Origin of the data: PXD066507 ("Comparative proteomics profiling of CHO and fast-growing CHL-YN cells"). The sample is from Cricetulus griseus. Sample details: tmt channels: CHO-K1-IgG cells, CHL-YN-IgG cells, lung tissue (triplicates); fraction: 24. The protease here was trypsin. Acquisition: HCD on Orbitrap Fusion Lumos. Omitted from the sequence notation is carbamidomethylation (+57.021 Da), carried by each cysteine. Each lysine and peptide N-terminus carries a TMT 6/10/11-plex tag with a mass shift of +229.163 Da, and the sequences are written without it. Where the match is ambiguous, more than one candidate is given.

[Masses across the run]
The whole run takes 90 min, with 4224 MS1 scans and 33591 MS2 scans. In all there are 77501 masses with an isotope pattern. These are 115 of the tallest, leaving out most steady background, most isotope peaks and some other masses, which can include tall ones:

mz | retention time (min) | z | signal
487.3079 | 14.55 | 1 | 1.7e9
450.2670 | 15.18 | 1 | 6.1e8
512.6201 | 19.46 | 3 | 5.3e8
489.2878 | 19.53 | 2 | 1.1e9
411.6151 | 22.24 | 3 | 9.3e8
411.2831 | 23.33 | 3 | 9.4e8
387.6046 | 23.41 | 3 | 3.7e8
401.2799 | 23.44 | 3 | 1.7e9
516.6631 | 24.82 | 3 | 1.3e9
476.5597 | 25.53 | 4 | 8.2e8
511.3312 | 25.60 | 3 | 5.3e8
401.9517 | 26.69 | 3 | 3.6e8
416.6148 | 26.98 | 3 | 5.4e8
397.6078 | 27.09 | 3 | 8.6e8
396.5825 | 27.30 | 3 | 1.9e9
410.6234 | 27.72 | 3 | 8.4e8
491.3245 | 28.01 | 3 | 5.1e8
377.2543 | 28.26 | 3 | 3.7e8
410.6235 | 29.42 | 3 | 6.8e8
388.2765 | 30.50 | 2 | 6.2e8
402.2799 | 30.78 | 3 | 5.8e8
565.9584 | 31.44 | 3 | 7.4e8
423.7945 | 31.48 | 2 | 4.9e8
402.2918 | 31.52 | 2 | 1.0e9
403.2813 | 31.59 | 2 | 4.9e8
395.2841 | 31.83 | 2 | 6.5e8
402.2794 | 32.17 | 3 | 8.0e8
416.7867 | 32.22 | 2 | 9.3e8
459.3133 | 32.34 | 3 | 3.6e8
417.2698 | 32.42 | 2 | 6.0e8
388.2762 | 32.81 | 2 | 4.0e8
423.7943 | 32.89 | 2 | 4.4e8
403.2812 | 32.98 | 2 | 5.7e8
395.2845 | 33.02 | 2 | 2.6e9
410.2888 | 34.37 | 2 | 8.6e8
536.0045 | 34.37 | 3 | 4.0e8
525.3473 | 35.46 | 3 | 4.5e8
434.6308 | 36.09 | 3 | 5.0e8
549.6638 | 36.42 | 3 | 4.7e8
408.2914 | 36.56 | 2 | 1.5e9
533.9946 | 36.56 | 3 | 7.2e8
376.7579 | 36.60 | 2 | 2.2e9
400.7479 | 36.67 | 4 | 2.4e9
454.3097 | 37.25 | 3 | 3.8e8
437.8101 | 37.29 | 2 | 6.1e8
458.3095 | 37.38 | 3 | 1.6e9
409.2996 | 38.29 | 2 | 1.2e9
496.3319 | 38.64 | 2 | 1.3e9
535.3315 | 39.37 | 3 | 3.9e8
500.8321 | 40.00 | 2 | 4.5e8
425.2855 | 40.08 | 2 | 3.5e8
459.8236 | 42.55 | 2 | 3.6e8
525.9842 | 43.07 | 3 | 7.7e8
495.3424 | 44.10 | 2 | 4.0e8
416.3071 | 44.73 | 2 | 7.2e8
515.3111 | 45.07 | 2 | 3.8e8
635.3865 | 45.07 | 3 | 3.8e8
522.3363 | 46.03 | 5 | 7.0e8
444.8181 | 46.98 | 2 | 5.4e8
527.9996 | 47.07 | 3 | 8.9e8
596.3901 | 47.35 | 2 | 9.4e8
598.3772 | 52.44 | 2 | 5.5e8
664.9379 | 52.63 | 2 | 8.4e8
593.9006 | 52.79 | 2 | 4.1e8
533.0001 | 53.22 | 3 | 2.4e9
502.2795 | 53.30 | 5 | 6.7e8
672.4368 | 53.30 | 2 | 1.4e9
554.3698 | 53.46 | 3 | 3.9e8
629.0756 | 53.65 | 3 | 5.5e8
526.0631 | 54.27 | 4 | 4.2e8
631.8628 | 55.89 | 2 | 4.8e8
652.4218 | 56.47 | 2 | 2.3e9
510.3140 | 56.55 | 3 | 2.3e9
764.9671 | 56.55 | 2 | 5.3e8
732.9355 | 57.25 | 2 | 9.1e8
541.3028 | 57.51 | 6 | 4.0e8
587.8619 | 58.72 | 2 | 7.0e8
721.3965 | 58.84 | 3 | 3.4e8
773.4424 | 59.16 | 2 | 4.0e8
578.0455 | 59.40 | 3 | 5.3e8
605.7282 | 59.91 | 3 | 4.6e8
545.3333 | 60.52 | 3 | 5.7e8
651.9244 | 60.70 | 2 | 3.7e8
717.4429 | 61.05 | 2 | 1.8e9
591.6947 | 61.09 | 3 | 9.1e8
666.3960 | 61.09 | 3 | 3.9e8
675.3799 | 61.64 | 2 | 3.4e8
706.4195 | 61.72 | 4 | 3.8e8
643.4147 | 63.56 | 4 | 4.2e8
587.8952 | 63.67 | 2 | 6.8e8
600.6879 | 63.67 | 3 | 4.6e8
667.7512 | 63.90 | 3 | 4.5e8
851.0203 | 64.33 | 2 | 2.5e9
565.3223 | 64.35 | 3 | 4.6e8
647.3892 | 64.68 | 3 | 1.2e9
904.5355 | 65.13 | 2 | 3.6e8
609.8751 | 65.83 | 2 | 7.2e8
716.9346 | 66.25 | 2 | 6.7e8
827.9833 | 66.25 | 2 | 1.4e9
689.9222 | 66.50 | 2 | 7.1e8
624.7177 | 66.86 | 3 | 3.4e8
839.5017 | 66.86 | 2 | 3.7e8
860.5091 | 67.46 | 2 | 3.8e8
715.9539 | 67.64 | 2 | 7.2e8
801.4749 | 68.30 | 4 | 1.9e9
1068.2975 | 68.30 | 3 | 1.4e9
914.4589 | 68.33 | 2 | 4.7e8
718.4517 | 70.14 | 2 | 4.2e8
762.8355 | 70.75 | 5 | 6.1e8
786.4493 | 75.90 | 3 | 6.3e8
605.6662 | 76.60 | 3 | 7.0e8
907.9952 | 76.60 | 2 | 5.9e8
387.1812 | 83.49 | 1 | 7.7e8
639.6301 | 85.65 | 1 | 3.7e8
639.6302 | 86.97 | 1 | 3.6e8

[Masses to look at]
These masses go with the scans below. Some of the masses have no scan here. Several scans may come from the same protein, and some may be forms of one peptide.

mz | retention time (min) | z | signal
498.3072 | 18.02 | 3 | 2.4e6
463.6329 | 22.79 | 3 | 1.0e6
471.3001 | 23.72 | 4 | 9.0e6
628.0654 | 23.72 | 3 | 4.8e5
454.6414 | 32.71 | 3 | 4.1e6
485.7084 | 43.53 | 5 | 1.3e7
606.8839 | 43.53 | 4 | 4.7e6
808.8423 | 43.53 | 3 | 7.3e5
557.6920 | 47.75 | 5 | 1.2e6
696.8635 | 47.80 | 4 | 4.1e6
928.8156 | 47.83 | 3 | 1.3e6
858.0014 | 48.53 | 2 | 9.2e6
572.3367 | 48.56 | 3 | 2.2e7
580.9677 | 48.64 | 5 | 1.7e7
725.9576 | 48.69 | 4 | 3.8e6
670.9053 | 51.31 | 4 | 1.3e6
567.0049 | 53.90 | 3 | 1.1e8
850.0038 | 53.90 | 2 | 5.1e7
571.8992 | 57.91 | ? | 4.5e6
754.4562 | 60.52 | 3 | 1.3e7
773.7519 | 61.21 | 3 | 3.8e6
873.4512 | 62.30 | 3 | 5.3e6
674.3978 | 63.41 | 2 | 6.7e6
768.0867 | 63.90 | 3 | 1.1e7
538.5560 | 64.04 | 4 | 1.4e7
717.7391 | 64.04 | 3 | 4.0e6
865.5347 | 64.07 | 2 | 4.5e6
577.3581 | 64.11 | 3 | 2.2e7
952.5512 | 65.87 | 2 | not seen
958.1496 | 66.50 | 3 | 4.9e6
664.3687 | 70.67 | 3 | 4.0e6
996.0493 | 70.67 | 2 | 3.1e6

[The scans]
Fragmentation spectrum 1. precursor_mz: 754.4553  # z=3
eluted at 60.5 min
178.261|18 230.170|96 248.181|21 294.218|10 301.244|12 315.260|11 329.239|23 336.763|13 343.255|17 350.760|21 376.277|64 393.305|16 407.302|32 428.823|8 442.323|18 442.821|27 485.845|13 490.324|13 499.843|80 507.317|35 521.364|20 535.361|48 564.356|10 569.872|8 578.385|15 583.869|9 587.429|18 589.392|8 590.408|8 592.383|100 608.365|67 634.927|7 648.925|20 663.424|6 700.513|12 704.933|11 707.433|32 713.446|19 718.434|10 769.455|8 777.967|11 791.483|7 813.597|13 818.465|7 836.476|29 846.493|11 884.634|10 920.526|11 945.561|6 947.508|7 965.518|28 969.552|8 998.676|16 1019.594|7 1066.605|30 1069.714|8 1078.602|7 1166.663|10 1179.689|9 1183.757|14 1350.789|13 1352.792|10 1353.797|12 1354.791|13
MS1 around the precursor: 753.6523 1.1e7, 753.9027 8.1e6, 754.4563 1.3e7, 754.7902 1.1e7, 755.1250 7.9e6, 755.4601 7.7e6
Interpreted peaks: y1 +K (376.277) | y2 +M (507.317) | y3 +T (608.365) | y4 +V (707.433) | y5 +E (836.476) | y6 +E (965.518) | y7 +L (1078.602) | b1 +K (587.429) | b1 2+ (294.218) | b2 +L (700.513) | b2 2+ (350.760) | b3 +L (813.597) | b3 2+ (407.302) | b4 +A (884.634) | b4 2+ (442.821) | b5 +N (998.676) | b5 2+ (499.843) | b6 +A (1069.714) | b6 2+ (535.361) | b7 +N (1183.757) | b7 2+ (592.383) | b8 2+ +L (648.925) | b9 2+ +E (713.446) | b10 2+ +E (777.967) | y5-H2O (818.465) | y6-H2O (947.508) | b7-NH3 2+ (583.869) | b9-NH3 2+ (704.933) | b10-NH3 2+ (769.455) | cleaved tag (230.170)
Possible sequences:
1. KLLANANLEEVTMK	near certain

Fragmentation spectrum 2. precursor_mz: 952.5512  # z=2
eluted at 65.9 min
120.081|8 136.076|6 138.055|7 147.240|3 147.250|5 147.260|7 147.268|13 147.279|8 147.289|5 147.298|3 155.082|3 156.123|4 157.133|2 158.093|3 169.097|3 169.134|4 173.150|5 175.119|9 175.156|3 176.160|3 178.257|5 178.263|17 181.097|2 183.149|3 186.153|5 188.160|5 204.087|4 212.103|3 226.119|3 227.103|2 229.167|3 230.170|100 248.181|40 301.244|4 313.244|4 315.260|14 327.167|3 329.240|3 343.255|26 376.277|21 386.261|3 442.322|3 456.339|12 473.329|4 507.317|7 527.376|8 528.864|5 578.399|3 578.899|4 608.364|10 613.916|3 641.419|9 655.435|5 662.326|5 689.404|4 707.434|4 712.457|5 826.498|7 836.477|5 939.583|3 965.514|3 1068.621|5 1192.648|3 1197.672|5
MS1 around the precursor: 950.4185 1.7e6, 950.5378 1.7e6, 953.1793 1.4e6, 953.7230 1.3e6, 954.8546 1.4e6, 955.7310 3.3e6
Against scan 1, this peptide measures about 357.26 Da lighter. Shared peaks include scan 1's y1, y2, y3, y4, y5 and y6. Moved by the same mass: that scan's b2 to 343.255 (b1 here), b3 to 456.339 (b2 here), b4 to 527.376 (b3 here), b5 to 641.419 (b4 here), b6 to 712.457 (b5 here).
Interpreted peaks: y1 +K (376.277) | y2 +M (507.317) | y3 +T (608.364) | y4 +V (707.434) | y5 +E (836.477) | y6 +E (965.514) | y8 +NL (1192.648) | b1 +L (343.255) | b2 +L (456.339) | b3 +A (527.376) | b4 +N (641.419) | b5 +A (712.457) | b6 +N (826.498) | b7 +L (939.583) | b8 +E (1068.621) | b9 +E (1197.672) | a1 (315.260) | cleaved tag (230.170)
Possible sequences:
1. LLANANLEEVTMK	near certain

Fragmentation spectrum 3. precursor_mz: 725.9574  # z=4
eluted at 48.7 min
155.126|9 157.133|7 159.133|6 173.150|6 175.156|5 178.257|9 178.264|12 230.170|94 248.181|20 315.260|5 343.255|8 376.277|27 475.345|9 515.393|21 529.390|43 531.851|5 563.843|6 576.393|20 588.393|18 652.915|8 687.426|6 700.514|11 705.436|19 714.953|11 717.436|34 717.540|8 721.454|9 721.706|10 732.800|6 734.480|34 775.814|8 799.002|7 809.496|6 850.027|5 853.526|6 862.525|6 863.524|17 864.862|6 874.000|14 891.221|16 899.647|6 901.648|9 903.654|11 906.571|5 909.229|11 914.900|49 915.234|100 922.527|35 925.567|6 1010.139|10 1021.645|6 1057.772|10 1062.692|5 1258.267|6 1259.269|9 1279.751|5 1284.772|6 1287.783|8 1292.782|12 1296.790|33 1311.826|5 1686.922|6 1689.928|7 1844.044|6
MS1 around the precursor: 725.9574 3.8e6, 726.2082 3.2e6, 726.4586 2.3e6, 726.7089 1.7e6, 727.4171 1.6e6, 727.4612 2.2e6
Interpreted peaks: y1 +K (376.277) | y2 +V (475.345) | y3 +T (576.393) | y4 +E (705.436) | y5 +K (1062.692) | y5 2+ (531.851) | y6 2+ +L (588.393) | y7 2+ +E (652.915) | y8 2+ +E (717.436) | y11 2+ +PTD (874.000) | y12 +P (1844.044) | y12 2+ (922.527) | y14 3+ +KK (853.526) | b1 +L (343.255) | b2 +K (700.514) | b3 +K (1057.772) | b3 2+ (529.390) | b7 2+ (734.480) | b8 2+ +E (799.002) | b9 2+ +E (863.524) | b11 3+ +LK (732.800) | b12 3+ +E (775.814) | b13 3+ +T (809.496) | y4-H2O (687.426) | a1 (315.260) | precursor-H2O 4+ (721.454) | precursor-NH3 4+ (721.706) | cleaved tag (230.170)
Possible sequences:
1. LKKPPTDEELKETVK	near certain

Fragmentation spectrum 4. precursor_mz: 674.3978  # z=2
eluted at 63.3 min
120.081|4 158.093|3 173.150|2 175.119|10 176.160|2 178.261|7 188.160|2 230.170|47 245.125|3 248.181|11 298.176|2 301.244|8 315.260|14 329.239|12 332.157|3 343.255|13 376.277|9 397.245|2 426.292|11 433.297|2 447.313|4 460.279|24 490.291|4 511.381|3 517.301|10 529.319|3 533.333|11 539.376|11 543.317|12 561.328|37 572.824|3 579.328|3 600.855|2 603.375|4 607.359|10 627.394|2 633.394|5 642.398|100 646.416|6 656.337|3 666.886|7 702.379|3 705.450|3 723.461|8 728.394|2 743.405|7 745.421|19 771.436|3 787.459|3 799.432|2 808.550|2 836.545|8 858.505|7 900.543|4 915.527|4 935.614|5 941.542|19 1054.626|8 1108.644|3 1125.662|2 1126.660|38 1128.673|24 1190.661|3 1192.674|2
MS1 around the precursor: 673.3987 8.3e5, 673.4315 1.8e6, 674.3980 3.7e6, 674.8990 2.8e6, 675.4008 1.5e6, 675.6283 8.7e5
Interpreted peaks: y1 +R (175.119) | y7 (745.421) | y8 +L (858.505) | b1 +L (343.255) | b2 +M[Oxidation] (490.291) | b3 +L (603.375) | b5 +PS (787.459) | b6 +L (900.543) | y1-NH3 (158.093) | y2-NH3 (245.125) | y3-NH3 (332.157) | y7-NH3 (728.394) | y9-CH4SO (941.542) | b2-CH4SO (426.292) | b3-CH4SO (539.376) | b5-CH4SO (723.461) | b6-CH4SO (836.545) | b7-CH4SO (935.614) | a1 (315.260) | precursor-CH4SO 2+ (642.398) | int LPS (298.176) | int PSLV (397.245) | cleaved tag (230.170)
Possible sequences:
1. LM[Oxidation]LPSLVSSR	near certain

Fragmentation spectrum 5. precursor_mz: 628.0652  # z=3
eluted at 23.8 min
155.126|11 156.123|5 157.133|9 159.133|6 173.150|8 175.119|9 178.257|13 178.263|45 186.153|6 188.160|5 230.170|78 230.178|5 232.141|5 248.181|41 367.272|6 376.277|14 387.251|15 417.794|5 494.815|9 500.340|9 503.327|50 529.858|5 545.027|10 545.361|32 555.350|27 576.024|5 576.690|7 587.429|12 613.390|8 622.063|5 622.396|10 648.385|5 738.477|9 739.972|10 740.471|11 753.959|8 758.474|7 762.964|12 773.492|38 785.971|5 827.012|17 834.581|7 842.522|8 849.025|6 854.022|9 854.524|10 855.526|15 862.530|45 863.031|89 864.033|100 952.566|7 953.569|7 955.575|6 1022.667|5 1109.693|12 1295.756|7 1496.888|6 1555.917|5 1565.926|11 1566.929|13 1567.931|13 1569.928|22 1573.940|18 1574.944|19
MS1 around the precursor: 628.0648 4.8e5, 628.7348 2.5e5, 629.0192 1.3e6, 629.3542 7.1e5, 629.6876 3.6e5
Interpreted peaks: y1 +K (376.277) | y2 2+ +K (367.272) | y3 +T (834.581) | y3 2+ (417.794) | y5 +ST (1022.667) | y6 +S (1109.693) | y6 2+ (555.350) | y8 +AD (1295.756) | y8 2+ (648.385) | b1 +K (587.429) | b3 +AD (773.492) | b3 2+ (387.251) | b8 2+ (753.959) | b4-H2O (842.522) | precursor-H2O 3+ (622.063) | cleaved tag (230.170) | precursor-H2O 3+ 13C (622.396)
Possible sequences:
1. KADSSTTKK	near certain

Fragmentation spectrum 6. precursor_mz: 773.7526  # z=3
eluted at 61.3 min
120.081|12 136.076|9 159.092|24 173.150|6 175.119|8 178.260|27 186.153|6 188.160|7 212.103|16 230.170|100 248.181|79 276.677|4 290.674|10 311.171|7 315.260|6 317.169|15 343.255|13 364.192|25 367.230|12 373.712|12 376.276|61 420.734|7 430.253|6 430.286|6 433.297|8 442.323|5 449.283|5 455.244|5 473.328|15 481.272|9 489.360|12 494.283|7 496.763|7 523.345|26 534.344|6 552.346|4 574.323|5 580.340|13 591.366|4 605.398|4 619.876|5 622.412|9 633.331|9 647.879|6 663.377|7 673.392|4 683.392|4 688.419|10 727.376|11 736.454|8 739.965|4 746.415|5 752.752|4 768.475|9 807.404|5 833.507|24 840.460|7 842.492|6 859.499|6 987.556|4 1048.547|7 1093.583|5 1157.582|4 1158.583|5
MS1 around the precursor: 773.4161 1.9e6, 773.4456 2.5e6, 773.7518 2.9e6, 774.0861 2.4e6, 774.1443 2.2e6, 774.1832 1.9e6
Interpreted peaks: y1 +K (376.276) | y2 +F (523.345) | y3 +V (622.412) | y4 +N (736.454) | y5 +P (833.507) | b1 +H (367.230) | b2 +N (481.272) | b3 +V (580.340) | b3 2+ (290.674) | b4 +M[Oxidation] (727.376) | b4 2+ (364.192) | b5 +I (840.460) | b5 2+ (420.734) | b8 +STE (1157.582) | b4-CH4SO (663.377) | b6-H2O 2+ (455.244) | b8-CH4SO (1093.583) | a3 (552.346) | int PNV (311.171) | immonium F (120.081) | immonium W (159.092) | cleaved tag (230.170) | b8 13C (1158.583)
Possible sequences:
1. HNVM[Oxidation]ISTEWAAPNVFK picked at isotope +1	near certain

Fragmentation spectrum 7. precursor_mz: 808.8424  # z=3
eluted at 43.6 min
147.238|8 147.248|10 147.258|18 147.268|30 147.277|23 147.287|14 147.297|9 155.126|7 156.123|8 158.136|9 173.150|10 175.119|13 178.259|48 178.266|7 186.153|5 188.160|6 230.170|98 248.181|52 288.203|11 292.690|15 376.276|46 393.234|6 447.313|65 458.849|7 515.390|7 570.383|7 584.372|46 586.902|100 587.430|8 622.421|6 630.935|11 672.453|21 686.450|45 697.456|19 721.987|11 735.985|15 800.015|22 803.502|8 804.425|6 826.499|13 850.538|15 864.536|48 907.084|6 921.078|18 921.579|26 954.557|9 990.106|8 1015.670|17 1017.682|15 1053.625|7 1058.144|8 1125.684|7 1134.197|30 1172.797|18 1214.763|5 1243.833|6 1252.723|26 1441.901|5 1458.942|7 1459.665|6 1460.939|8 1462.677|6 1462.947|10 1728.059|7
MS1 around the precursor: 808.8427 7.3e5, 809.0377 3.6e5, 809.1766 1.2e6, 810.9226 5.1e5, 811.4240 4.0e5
Interpreted peaks: y1 +K (376.276) | y2 +A (447.313) | y3 +H (584.372) | y3 2+ (292.690) | y4 +L (697.456) | y5 +E (826.499) | y6 +Q (954.557) | y7 +V (1053.625) | y9 +AQ (1252.723) | b1 +K (587.430) | b4 +KLD (1172.797) | b4 2+ (586.902) | b5 +A (1243.833) | b5 2+ (622.421) | b6 2+ +Q (686.450) | b7 2+ +V (735.985) | b8 2+ +Q (800.015) | b9 +E (1728.059) | b9 2+ (864.536) | b10 2+ +L (921.078) | cleaved tag (230.170) | b10 2+ 13C (921.579)
Possible sequences:
1. KKLDAQVQELHAK	near certain

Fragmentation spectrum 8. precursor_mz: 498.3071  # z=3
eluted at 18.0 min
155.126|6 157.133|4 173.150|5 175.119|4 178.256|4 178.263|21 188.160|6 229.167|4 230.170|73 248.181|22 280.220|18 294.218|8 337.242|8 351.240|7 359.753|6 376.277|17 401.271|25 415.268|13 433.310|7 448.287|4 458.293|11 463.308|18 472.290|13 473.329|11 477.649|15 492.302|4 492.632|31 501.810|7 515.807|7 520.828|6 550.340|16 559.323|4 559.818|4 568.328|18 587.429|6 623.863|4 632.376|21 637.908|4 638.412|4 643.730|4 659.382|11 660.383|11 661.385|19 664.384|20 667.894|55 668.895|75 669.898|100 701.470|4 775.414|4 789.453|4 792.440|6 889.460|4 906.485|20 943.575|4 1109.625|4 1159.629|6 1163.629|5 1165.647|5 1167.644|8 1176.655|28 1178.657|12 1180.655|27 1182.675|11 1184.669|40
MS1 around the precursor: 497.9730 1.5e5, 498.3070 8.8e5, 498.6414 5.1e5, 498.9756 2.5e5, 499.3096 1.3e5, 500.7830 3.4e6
Interpreted peaks: y1 +K (376.277) | y2 +S (463.308) | y3 +S (550.340) | y4 +N (664.384) | y5 +Q (792.440) | y6 +N (906.485) | b1 +K (587.429) | b1 2+ (294.218) | b2 +N (701.470) | b2 2+ (351.240) | b3 2+ +Q (415.268) | b4 +N (943.575) | b4 2+ (472.290) | b5 2+ +S (515.807) | b6 2+ +S (559.323) | y5-NH3 (775.414) | y6-NH3 (889.460) | precursor-H2O 3+ (492.302) | precursor-NH3 3+ (492.632) | cleaved tag (230.170)
Possible sequences:
1. KNQNSSK	near certain

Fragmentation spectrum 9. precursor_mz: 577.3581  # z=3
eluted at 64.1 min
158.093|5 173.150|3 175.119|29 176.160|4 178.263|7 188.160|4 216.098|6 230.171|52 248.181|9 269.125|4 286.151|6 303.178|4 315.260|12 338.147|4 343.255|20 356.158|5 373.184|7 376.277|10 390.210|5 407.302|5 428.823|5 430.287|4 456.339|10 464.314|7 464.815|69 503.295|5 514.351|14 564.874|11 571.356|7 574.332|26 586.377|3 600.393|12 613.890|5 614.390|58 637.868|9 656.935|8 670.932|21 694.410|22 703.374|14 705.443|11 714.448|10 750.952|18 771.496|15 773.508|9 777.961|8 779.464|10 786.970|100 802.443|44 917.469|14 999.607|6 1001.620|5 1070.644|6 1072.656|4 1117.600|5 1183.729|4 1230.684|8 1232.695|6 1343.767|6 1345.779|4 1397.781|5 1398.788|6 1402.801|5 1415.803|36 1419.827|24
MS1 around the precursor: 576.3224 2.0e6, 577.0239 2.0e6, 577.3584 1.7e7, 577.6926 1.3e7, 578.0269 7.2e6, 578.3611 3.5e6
Interpreted peaks: y1 +R (175.119) | y2 +Q (303.178) | y3 +S (390.210) | y4 +L (503.295) | y5 +A (574.332) | y6 +E (703.374) | y7 +V (802.443) | y8 +D (917.469) | y9 2+ +K (637.868) | y10 2+ +L (694.410) | b1 +L (343.255) | b2 +L (456.339) | b3 2+ +K (407.302) | b4 2+ +D (464.815) | b5 2+ +V (514.351) | b7 2+ +EA (614.390) | b8 2+ +L (670.932) | b9 2+ +S (714.448) | y1-NH3 (158.093) | y2-NH3 (286.151) | y3-NH3 (373.184) | b9-H2O 2+ (705.443) | a1 (315.260) | precursor-H2O 3+ (571.356) | int SQ (216.098) | int LKD (586.377) | cleaved tag (230.171)
Possible sequences:
1. LLKDVEALSQR	near certain

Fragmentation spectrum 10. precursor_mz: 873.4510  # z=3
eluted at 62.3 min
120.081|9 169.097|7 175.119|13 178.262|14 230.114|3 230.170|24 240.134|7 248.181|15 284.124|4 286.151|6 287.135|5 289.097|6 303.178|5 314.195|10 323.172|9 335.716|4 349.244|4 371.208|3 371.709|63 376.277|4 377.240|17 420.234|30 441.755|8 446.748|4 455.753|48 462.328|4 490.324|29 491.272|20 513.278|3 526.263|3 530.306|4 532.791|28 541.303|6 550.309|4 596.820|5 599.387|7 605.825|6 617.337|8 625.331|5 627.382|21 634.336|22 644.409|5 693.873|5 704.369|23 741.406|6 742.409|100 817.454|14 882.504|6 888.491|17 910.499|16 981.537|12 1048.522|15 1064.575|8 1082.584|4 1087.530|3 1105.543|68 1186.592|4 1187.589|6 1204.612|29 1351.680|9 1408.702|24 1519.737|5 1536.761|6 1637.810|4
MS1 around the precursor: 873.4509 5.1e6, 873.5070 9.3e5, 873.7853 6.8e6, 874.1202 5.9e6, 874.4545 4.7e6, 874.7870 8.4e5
Interpreted peaks: y1 +R (175.119) | y2 +Q (303.178) | y4 +NI (530.306) | y5 +S (617.337) | y6 +S (704.369) | y7 +L (817.454) | y8 +A (888.491) | y9 +C (1048.522) | y10 +G (1105.543) | y11 +V (1204.612) | y12 +F (1351.680) | y13 +G (1408.702) | y14 +Q (1536.761) | y15 +T (1637.810) | b1 +F (377.240) | b2 +L (490.324) | b3 +H (627.382) | b3 2+ (314.195) | b4 +D (742.409) | b4 2+ (371.709) | b5 2+ +P (420.234) | b6 +A (910.499) | b6 2+ (455.753) | b7 +A (981.537) | b7 2+ (491.272) | b8 +T (1082.584) | b9 2+ +Q (605.825) | b10 2+ +G (634.336) | y2-NH3 (286.151) | y4-NH3 (513.278) | y10-H2O (1087.530) | y11-H2O (1186.592) | y11-NH3 (1187.589) | y14-NH3 (1519.737) | b6-H2O 2+ (446.748) | b8-H2O (1064.575) | b8-H2O 2+ (532.791) | b9-H2O 2+ (596.820) | b10-H2O 2+ (625.331) | a1 (349.244) | a2 (462.328) | a3 (599.387) | a6 (882.504) | int PA (169.097) | int TQ (230.114) | int PAA (240.134) | int DPA (284.124) | int TQG (287.135) | int GCA (289.097) | int PAATQG (526.263) | immonium F (120.081) | cleaved tag (230.170)
Possible sequences:
1. FLHDPAATQGFVGCALSSNIQR	near certain

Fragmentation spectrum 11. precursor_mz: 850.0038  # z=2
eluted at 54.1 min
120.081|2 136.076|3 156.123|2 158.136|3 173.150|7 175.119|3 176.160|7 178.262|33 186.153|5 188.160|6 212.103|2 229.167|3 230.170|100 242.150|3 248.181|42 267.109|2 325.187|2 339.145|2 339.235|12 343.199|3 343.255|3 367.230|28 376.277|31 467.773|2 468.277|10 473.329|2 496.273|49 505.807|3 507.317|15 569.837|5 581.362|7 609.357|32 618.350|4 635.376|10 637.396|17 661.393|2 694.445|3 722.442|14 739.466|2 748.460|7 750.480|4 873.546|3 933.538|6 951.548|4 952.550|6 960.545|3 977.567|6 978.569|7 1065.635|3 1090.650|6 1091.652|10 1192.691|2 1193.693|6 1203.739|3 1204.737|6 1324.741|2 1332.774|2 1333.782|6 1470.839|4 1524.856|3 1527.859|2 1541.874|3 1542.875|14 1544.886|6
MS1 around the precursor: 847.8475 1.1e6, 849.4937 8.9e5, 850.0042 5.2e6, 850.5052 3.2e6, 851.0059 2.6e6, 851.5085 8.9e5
Interpreted peaks: y1 +K (376.277) | y2 +M (507.317) | y3 +Q (635.376) | y4 +L (748.460) | y6 +QT (977.567) | y7 +I (1090.650) | y8 +I (1203.739) | y9 +E (1332.774) | b1 +H (367.230) | b2 +E (496.273) | b3 +I (609.357) | b4 +I (722.442) | b6 +QT (951.548) | b8 +LQ (1192.691) | y3-NH3 (618.350) | y6-NH3 (960.545) | b6-H2O (933.538) | a1 (339.235) | a2 (468.277) | a3 (581.362) | a4 (694.445) | int IQ (242.150) | int IQT-H2O (325.187) | int IQT (343.199) | cleaved tag (230.170)
Possible sequences:
1. HEIIQTLQMK	near certain

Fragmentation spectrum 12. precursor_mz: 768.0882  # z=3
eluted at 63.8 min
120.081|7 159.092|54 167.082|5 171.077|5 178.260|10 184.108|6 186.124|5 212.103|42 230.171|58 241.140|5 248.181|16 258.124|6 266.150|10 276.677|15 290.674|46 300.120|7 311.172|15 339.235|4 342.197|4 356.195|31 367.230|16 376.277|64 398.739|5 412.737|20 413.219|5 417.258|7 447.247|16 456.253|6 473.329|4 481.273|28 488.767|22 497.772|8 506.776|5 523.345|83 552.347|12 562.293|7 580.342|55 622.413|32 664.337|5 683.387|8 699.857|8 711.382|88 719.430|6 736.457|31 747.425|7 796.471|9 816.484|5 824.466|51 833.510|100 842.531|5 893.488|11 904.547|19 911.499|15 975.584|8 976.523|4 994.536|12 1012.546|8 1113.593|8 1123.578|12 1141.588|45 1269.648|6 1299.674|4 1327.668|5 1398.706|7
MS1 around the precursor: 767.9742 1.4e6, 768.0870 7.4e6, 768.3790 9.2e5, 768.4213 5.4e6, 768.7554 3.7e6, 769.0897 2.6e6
Interpreted peaks: y1 +K (376.277) | y2 +F (523.345) | y3 +V (622.413) | y4 +N (736.457) | y5 +P (833.510) | y5 2+ (417.258) | y6 +A (904.547) | y7 +A (975.584) | b1 +H (367.230) | b2 +N (481.273) | b2 2+ (241.140) | b3 +V (580.342) | b3 2+ (290.674) | b4 +M (711.382) | b4 2+ (356.195) | b5 +I (824.466) | b5 2+ (412.737) | b6 +S (911.499) | b6 2+ (456.253) | b7 +T (1012.546) | b7 2+ (506.776) | b8 +E (1141.588) | b9 +W (1327.668) | b9 2+ (664.337) | b10 +A (1398.706) | b10 2+ (699.857) | y4-NH3 (719.430) | y5-NH3 (816.484) | b6-H2O (893.488) | b6-H2O 2+ (447.247) | b7-H2O (994.536) | b7-H2O 2+ (497.772) | b8-H2O (1123.578) | b8-H2O 2+ (562.293) | a1 (339.235) | a3 (552.347) | a4 (683.387) | a5 (796.471) | a8 (1113.593) | a9 (1299.674) | int PN-CO (184.108) | int PN (212.103) | int WA (258.124) | int PNV (311.172) | immonium F (120.081) | immonium W (159.092) | cleaved tag (230.171)
Possible sequences:
1. HNVMISTEWAAPNVFK	near certain

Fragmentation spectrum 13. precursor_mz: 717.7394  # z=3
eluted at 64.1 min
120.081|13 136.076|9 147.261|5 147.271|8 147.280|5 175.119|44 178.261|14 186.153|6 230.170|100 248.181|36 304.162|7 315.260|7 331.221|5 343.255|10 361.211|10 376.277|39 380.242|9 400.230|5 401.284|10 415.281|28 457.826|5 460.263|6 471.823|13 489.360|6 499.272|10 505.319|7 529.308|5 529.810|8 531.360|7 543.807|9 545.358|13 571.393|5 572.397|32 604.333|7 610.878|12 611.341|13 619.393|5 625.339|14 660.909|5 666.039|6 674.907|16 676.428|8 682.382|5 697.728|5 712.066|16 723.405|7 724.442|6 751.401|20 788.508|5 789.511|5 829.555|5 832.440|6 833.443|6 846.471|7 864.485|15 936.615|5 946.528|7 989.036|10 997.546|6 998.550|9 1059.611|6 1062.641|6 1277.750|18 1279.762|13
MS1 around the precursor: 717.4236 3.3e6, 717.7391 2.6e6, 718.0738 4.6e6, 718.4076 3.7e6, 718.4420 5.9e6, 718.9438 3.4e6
Interpreted peaks: y1 +R (175.119) | y2 +R (331.221) | y3 +E (460.263) | b1 +L (343.255) | b3 +KE (829.555) | b3 2+ (415.281) | b4 2+ +I (471.823) | b5 2+ +F (545.358) | b6 2+ +M (610.878) | b7 2+ +Q (674.907) | b8 2+ +V (724.442) | b10 2+ +ED (846.471) | a1 (315.260) | precursor-NH3 3+ (712.066) | immonium F (120.081) | cleaved tag (230.170)
Possible sequences:
1. LKEIFMQVEDERR	near certain

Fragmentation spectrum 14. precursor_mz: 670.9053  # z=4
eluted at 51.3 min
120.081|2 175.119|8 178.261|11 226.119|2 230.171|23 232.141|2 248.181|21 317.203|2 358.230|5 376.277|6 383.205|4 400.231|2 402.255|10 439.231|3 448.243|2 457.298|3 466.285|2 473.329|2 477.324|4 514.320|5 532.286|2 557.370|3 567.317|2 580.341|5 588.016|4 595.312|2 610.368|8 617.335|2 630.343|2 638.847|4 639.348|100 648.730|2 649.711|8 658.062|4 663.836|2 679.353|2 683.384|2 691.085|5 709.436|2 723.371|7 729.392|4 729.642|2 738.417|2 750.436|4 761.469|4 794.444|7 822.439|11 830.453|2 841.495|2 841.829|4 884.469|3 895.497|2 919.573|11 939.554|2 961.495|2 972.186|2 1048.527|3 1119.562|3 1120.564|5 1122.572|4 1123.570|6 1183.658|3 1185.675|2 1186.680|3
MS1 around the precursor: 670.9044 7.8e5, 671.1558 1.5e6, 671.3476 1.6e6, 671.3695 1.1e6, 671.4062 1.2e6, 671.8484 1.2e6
Interpreted peaks: y1 +R (175.119) | y3 +PQ (400.231) | y5 +PL (610.368) | y6 +V (709.436) | y8 +PL (919.573) | y12 2+ (761.469) | y15 2+ +QLD (939.554) | b3 2+ +TKD (402.255) | b4 2+ +Q (466.285) | b6 2+ +LD (580.341) | b10 3+ (588.016) | b12 3+ +PL (658.062) | b13 3+ +V (691.085) | y3-NH3 (383.205) | cleaved tag (230.171)
Possible sequences:
1. TKDQLDSTGKPLVPLPQR	very likely

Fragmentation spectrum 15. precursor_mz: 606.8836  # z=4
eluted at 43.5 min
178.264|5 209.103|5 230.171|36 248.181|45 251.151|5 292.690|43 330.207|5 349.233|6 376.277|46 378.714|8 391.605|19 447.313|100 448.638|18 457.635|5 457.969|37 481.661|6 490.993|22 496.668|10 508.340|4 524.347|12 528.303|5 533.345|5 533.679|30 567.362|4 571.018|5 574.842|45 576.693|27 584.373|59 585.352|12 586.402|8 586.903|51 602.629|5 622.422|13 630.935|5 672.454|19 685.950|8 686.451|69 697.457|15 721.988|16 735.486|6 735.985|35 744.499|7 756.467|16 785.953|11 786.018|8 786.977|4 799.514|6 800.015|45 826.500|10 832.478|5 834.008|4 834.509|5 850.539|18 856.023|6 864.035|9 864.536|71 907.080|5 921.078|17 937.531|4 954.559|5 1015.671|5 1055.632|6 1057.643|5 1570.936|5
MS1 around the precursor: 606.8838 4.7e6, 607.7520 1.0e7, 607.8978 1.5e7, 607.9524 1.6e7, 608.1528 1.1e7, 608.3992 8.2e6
The same neutral mass as scan 7, at another charge and at about the same time. Recurring here: scan 7's b10 2+, y1, y2, y3, y3 2+, y4, y5 and y6.
Interpreted peaks: y1 +K (376.277) | y2 +A (447.313) | y3 +H (584.373) | y3 2+ (292.690) | y4 +L (697.457) | y4 2+ (349.233) | y5 +E (826.500) | y6 +Q (954.559) | b4 2+ (586.903) | b4 3+ (391.605) | b5 2+ +A (622.422) | b6 2+ +Q (686.451) | b6 3+ (457.969) | b7 2+ +V (735.985) | b7 3+ (490.993) | b8 2+ +Q (800.015) | b8 3+ (533.679) | b9 2+ +E (864.536) | b9 3+ (576.693) | b10 2+ +L (921.078) | y6-NH3 (937.531) | b9-NH3 2+ (856.023) | precursor-NH3 4+ (602.629) | int HA (209.103) | int LH (251.151) | cleaved tag (230.171)
Possible sequences:
1. KKLDAQVQELHAK	near certain

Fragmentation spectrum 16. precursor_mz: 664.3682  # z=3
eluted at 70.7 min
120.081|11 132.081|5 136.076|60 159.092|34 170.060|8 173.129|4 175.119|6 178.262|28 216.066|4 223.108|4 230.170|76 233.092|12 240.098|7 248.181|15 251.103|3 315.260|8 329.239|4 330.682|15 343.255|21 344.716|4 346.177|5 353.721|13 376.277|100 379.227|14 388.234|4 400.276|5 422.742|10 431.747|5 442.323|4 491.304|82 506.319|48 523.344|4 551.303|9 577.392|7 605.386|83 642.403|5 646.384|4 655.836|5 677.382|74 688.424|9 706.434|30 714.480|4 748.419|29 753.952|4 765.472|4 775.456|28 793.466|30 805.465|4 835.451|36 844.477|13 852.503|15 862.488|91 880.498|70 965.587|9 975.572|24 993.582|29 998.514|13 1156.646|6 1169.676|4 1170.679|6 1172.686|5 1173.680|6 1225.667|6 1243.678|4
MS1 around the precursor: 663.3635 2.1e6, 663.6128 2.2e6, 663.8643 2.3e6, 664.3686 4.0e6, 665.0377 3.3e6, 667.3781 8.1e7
Interpreted peaks: y1 +K (376.277) | y2 +D (491.304) | y3 +W (677.382) | y4 +A (748.419) | y5 +S (835.451) | y6 +Y (998.514) | b1 +L (343.255) | b2 +Y (506.319) | b3 +V (605.386) | b4 +T (706.434) | b5 +S (793.466) | b6 +S (880.498) | b7 +L (993.582) | b8 +Y (1156.646) | b9 +S (1243.678) | y3-NH3 2+ (330.682) | b4-H2O (688.424) | b5-H2O (775.456) | b6-H2O (862.488) | b7-H2O (975.572) | b9-H2O (1225.667) | a1 (315.260) | a3 (577.392) | a5 (765.472) | a6 (852.503) | a7 (965.587) | int YS-CO (223.108) | int YS-H2O (233.092) | int YS (251.103) | immonium Y (136.076) | immonium W (159.092) | cleaved tag (230.170)
Possible sequences:
1. LYVTSSLYSAWDK	near certain

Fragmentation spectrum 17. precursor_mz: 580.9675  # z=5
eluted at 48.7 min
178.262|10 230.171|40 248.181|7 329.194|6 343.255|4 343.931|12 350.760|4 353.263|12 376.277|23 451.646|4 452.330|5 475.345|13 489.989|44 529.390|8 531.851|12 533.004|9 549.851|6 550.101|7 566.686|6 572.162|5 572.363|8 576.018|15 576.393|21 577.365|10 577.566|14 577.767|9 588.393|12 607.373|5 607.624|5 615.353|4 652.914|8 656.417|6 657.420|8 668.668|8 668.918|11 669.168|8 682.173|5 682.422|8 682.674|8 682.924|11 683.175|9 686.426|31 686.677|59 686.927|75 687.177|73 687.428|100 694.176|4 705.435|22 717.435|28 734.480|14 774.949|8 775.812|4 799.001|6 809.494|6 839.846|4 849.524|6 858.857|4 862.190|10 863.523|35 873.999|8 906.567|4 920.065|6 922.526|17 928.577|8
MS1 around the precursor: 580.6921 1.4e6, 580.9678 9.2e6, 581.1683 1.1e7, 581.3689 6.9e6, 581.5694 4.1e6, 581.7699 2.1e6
The same neutral mass as scan 3, in a different charge state and at about the same time. Recurring here: scan 3's y3, y4, y5 2+, y6 2+, y7 2+, y8 2+, y11 2+ and y12 2+.
Interpreted peaks: y1 +K (376.277) | y2 +V (475.345) | y3 +T (576.393) | y4 +E (705.435) | y5 2+ +K (531.851) | y6 2+ +L (588.393) | y7 2+ +E (652.914) | y8 2+ +E (717.435) | y9 2+ +D (774.949) | y11 2+ +PT (873.999) | y12 2+ +P (922.526) | y12 3+ (615.353) | b1 +L (343.255) | b2 2+ +K (350.760) | b3 2+ +K (529.390) | b3 3+ (353.263) | b6 3+ +PPT (451.646) | b7 2+ +D (734.480) | b7 3+ (489.989) | b8 2+ +E (799.001) | b8 3+ (533.004) | b9 2+ +E (863.523) | b9 3+ (576.018) | b10 2+ +L (920.065) | b12 3+ +KE (775.812) | b13 3+ +T (809.494) | y4-H2O (687.428) | precursor-H2O 5+ (577.365) | precursor-NH3 5+ (577.566) | cleaved tag (230.171) | precursor-NH3 5+ 13C (577.767)
Possible sequences:
1. LKKPPTDEELKETVK	near certain

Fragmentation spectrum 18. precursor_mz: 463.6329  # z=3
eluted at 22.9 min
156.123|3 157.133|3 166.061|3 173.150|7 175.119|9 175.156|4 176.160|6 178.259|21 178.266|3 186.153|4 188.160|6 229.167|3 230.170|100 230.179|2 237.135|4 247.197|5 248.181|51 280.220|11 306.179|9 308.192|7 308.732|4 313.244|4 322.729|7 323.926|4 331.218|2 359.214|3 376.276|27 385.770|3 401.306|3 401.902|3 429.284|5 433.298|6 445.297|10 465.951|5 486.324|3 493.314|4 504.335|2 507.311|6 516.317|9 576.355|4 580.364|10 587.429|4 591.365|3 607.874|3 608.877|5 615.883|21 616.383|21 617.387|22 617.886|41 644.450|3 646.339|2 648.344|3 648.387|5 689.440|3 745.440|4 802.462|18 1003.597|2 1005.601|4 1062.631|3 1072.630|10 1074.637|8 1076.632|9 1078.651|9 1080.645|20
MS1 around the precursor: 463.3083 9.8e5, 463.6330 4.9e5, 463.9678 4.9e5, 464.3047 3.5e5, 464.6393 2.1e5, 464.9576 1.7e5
Interpreted peaks: y1 +K (376.276) | y2 +Q (504.335) | y3 +S (591.365) | y4 +G (648.387) | y5 +P (745.440) | y6 +G (802.462) | b1 +K (587.429) | b2 +G (644.450) | b2 2+ (322.729) | b6 2+ (507.311) | y2-H2O (486.324) | cleaved tag (230.170)
Possible sequences:
1. KGPGSQK	very likely

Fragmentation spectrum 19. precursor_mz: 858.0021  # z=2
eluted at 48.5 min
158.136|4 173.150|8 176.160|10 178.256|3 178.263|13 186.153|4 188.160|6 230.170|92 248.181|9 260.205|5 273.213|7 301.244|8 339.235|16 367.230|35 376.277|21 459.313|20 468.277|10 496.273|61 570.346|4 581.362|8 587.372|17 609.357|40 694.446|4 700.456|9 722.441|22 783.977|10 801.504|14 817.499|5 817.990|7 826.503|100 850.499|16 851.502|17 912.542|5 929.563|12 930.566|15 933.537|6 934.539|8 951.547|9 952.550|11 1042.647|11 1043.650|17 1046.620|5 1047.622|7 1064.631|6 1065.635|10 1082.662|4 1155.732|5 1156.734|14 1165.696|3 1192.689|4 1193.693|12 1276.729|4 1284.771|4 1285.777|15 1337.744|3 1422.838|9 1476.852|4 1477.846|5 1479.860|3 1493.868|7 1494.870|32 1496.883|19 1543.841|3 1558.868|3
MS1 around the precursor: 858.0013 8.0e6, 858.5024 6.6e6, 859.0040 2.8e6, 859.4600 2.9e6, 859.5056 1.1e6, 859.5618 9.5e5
Relative to scan 11, the neutral mass is about 16.00 Da heavier. Recurring here: scan 11's b1, b2, b3, b4, b6, b8 and y1.
Interpreted peaks: y1 +K (376.277) | b1 +H (367.230) | b2 +E (496.273) | b3 +I (609.357) | b4 +I (722.441) | b5 +Q (850.499) | b6 +T (951.547) | b7 +L (1064.631) | b8 +Q (1192.689) | y2-CH4SO (459.313) | y3-CH4SO (587.372) | y4-CH4SO (700.456) | y5-CH4SO (801.504) | y6-CH4SO (929.563) | y7-CH4SO (1042.647) | y8-CH4SO (1155.732) | y9-CH4SO (1284.771) | b6-H2O (933.537) | b7-H2O (1046.620) | a1 (339.235) | a2 (468.277) | a3 (581.362) | a4 (694.446) | cleaved tag (230.170) | b5 13C (851.502)
Possible sequences:
1. HEIIQTLQM[Oxidation]K	near certain

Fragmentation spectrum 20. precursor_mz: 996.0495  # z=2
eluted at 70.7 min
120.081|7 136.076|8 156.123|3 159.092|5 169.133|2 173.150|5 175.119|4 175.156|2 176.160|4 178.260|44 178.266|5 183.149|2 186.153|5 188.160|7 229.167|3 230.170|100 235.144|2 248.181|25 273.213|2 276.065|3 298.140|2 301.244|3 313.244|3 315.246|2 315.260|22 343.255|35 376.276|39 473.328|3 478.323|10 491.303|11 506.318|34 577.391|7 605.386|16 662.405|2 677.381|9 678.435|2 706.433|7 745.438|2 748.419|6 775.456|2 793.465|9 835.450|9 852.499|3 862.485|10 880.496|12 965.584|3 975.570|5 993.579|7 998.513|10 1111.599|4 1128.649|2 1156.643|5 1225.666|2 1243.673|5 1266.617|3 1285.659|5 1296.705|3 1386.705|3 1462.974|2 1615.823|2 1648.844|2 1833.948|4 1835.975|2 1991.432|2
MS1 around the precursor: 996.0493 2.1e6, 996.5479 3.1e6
Same neutral mass as scan 16, in a different charge state and at about the same time. Shared peaks include that scan's b8, b9, y1, y2, y3, y4, y5 and y6.
Interpreted peaks: y1 +K (376.276) | y2 +D (491.303) | y3 +W (677.381) | y4 +A (748.419) | y5 +S (835.450) | y6 +Y (998.513) | y7 +L (1111.599) | y9 +SS (1285.659) | y10 +T (1386.705) | y12 +YV (1648.844) | b1 +L (343.255) | b2 +Y (506.318) | b3 +V (605.386) | b4 +T (706.433) | b5 +S (793.465) | b6 +S (880.496) | b7 +L (993.579) | b8 +Y (1156.643) | b9 +S (1243.673) | b12 +AWD (1615.823) | b5-H2O (775.456) | b6-H2O (862.485) | b7-H2O (975.570) | b9-H2O (1225.666) | b10-H2O (1296.705) | a1 (315.260) | a2 (478.323) | a3 (577.391) | a4 (678.435) | a6 (852.499) | a7 (965.584) | a8 (1128.649) | immonium Y (136.076) | immonium W (159.092) | cleaved tag (230.170)
Possible sequences:
1. LYVTSSLYSAWDK	near certain

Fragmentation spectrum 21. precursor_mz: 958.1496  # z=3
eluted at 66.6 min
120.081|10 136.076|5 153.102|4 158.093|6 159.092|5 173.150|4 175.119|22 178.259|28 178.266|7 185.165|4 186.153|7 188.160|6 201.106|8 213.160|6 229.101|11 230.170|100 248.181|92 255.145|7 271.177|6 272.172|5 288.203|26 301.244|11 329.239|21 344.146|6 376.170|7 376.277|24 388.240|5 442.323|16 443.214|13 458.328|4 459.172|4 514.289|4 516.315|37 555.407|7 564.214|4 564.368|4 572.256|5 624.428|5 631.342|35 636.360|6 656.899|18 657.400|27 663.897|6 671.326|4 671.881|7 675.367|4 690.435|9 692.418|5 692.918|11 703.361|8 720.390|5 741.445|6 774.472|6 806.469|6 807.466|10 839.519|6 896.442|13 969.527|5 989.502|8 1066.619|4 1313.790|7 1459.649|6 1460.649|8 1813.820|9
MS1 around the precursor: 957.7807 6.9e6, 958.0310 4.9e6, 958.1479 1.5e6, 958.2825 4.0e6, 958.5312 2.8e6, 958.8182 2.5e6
Interpreted peaks: y1 +R (175.119) | y2 +P (272.172) | y6 (896.442) | y11 (1459.649) | b2 +GT (388.240) | b4 +WE (703.361) | b8 2+ (636.360) | b9 2+ +A (671.881) | y1-NH3 (158.093) | y2-NH3 (255.145) | a4 (675.367) | immonium F (120.081) | immonium Y (136.076) | immonium W (159.092) | cleaved tag (230.170) | y11 13C (1460.649)
Possible sequences:
1. GTWEKPGGAAPMGYDFWYQPR	very likely

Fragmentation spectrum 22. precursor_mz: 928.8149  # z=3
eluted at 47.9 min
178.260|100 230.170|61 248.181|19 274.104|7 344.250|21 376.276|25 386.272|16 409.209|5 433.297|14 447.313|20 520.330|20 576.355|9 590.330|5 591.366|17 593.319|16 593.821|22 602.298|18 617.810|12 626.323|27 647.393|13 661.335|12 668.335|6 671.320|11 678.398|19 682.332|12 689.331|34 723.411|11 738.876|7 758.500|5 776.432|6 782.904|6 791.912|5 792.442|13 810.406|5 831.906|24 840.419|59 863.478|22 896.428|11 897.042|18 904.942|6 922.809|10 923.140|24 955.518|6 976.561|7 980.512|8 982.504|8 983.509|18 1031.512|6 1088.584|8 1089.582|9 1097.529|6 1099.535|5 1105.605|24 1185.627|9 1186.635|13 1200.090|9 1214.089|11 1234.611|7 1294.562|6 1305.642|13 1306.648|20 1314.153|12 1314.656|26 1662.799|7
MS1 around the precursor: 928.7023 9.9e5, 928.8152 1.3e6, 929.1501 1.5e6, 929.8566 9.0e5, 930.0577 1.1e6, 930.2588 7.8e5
Interpreted peaks: y1 +K (376.276) | y2 +G (433.297) | y3 +S (520.330) | y4 +A (591.366) | y5 +S (678.398) | y6 +N (792.442) | y7 +A (863.478) | y8 +I (976.561) | y9 +E (1105.605) | y17 2+ (1031.512) | y20 2+ +HAE (1200.090) | b1 +R (386.272) | b4 +HAE (723.411) | b6 +QE (980.512) | b8 2+ +RD (626.323) | b11 2+ +ELA (782.904) | b12 2+ +D (840.419) | b13 2+ +E (904.942) | b17 2+ (1097.529) | y9-NH3 (1088.584) | b3-H2O (576.355) | b8-NH3 (1234.611) | b8-NH3 2+ (617.810) | b9-NH3 2+ (682.332) | b10-NH3 2+ (738.876) | b12-NH3 (1662.799) | b12-NH3 2+ (831.906) | b13-NH3 2+ (896.428) | precursor-H2O 3+ (922.809) | precursor-NH3 3+ (923.140) | cleaved tag (230.170) | y9-NH3 13C (1089.582)
Possible sequences:
1. RHAEQERDELADEIANSASGK	near certain

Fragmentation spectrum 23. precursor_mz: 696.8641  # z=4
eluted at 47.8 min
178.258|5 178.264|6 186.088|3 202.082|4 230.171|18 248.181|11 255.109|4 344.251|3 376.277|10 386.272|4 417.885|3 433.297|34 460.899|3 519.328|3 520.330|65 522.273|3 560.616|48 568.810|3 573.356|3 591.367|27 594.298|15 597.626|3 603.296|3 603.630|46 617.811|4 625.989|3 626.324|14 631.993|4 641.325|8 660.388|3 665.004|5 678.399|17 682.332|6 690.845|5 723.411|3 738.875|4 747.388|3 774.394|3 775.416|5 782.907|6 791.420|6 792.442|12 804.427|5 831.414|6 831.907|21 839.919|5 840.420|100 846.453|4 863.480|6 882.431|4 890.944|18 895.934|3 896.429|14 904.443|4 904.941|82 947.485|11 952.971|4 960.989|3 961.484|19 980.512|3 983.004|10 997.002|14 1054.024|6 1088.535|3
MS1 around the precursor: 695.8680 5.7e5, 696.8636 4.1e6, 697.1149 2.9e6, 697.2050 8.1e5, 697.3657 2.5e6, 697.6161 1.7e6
The same neutral mass as scan 22, at another charge and at about the same time. The peaks in common include scan 22's b13 2+, y1, y2, y3, y4, y5, y6 and y7.
Interpreted peaks: y1 +K (376.277) | y2 +G (433.297) | y3 +S (520.330) | y4 +A (591.367) | y5 +S (678.399) | y6 +N (792.442) | y7 +A (863.480) | b1 +R (386.272) | b4 +HAE (723.411) | b6 +QE (980.512) | b7 2+ +R (568.810) | b8 2+ +D (626.324) | b8 3+ (417.885) | b9 2+ +E (690.845) | b9 3+ (460.899) | b10 2+ +L (747.388) | b11 2+ +A (782.907) | b11 3+ (522.273) | b12 2+ +D (840.420) | b12 3+ (560.616) | b13 2+ +E (904.941) | b13 3+ (603.630) | b14 2+ +I (961.484) | b14 3+ (641.325) | b15 2+ +A (997.002) | b15 3+ (665.004) | b16 2+ +N (1054.024) | y4-H2O (573.356) | y5-H2O (660.388) | y6-NH3 (775.416) | y7-NH3 (846.453) | b8-NH3 2+ (617.811) | b9-NH3 2+ (682.332) | b10-NH3 2+ (738.875) | b11-NH3 2+ (774.394) | b12-H2O 2+ (831.414) | b12-NH3 2+ (831.907) | b13-H2O 2+ (895.934) | b13-NH3 2+ (896.429) | b14-NH3 2+ (952.971) | b17-H2O 2+ (1088.535) | int AN (186.088) | int NS (202.082) | cleaved tag (230.171)
Possible sequences:
1. RHAEQERDELADEIANSASGK	near certain

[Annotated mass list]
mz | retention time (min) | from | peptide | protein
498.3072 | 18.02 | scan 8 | KNQNSSK | Protein DEK (A0A8C2LGP8)
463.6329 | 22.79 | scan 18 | KGPGSQK | Ttf2
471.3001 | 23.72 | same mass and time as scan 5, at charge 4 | KADSSTTKK | Protein DEK (A0A8C2LGP8)
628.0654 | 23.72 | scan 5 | KADSSTTKK | Protein DEK (A0A8C2LGP8)
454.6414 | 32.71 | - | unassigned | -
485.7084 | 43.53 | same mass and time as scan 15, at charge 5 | KKLDAQVQELHAK | Myh10
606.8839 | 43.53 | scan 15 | KKLDAQVQELHAK | Myh10
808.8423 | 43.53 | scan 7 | KKLDAQVQELHAK | Myh10
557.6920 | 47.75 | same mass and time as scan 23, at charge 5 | RHAEQERDELADEIANSASGK | Myh10
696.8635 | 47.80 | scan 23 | RHAEQERDELADEIANSASGK | Myh10
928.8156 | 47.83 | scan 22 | RHAEQERDELADEIANSASGK | Myh10
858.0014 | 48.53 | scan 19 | HEIIQTLQM[Oxidation]K | Methanethiol oxidase (A0A2Z6L8N0)
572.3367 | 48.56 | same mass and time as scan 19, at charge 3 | HEIIQTLQM[Oxidation]K | Methanethiol oxidase (A0A2Z6L8N0)
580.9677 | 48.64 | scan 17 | LKKPPTDEELKETVK | Protein DEK (A0A8C2LGP8)
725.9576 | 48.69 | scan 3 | LKKPPTDEELKETVK | Protein DEK (A0A8C2LGP8)
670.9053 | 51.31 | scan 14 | TKDQLDSTGKPLVPLPQR | Ttf2
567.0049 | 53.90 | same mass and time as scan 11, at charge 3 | HEIIQTLQMK | Methanethiol oxidase (A0A2Z6L8N0)
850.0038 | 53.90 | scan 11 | HEIIQTLQMK | Methanethiol oxidase (A0A2Z6L8N0)
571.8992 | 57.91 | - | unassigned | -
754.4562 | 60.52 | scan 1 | KLLANANLEEVTMK | Protein DEK (A0A8C2LGP8)
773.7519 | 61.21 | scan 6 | HNVM[Oxidation]ISTEWAAPNVFK picked at isotope +1 | Methanethiol oxidase (A0A2Z6L8N0)
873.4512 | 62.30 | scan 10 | FLHDPAATQGFVGCALSSNIQR | Methanethiol oxidase (A0A2Z6L8N0)
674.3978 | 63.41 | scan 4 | LM[Oxidation]LPSLVSSR | Methanethiol oxidase (A0A2Z6L8N0)
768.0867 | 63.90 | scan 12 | HNVMISTEWAAPNVFK | Methanethiol oxidase (A0A2Z6L8N0)
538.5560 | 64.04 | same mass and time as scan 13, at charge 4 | LKEIFMQVEDERR | Myh10
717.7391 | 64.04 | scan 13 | LKEIFMQVEDERR | Myh10
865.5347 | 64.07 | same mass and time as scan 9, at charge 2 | LLKDVEALSQR | Myh10
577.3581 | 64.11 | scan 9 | LLKDVEALSQR | Myh10
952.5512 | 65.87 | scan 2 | LLANANLEEVTMK | Protein DEK (A0A8C2LGP8)
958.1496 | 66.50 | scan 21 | GTWEKPGGAAPMGYDFWYQPR | Methanethiol oxidase (A0A2Z6L8N0)
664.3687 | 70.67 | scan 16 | LYVTSSLYSAWDK | Methanethiol oxidase (A0A2Z6L8N0)
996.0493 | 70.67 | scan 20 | LYVTSSLYSAWDK | Methanethiol oxidase (A0A2Z6L8N0)

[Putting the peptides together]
- Scans 1, 2, 3, 5, 8 and 17: 5 peptides of Protein DEK (A0A8C2LGP8). These scans cover residues 285-299 and 317-345 of its 385 residues.
- Scans 4, 6, 10, 11, 12, 16, 19, 20 and 21: 6 peptides of Methanethiol oxidase (H671_1g1427, A0A2Z6L8N0). These scans cover residues 157-166, 279-315, 340-349, 359-380 and 503-515 of its 576 residues.
- Scans 7, 9, 13, 15, 22 and 23: 4 peptides of Myosin-10 (Myh10, A0A8C2MF92). These scans cover residues 1286-1298, 1428-1438, 1735-1755 and 1882-1894 of its 2007 residues.
- Scans 14 and 18: 2 peptides of Transcription termination factor 2 (Ttf2, A0A8C2LKP0). These scans cover residues 774-791 and 958-964 of its 1115 residues.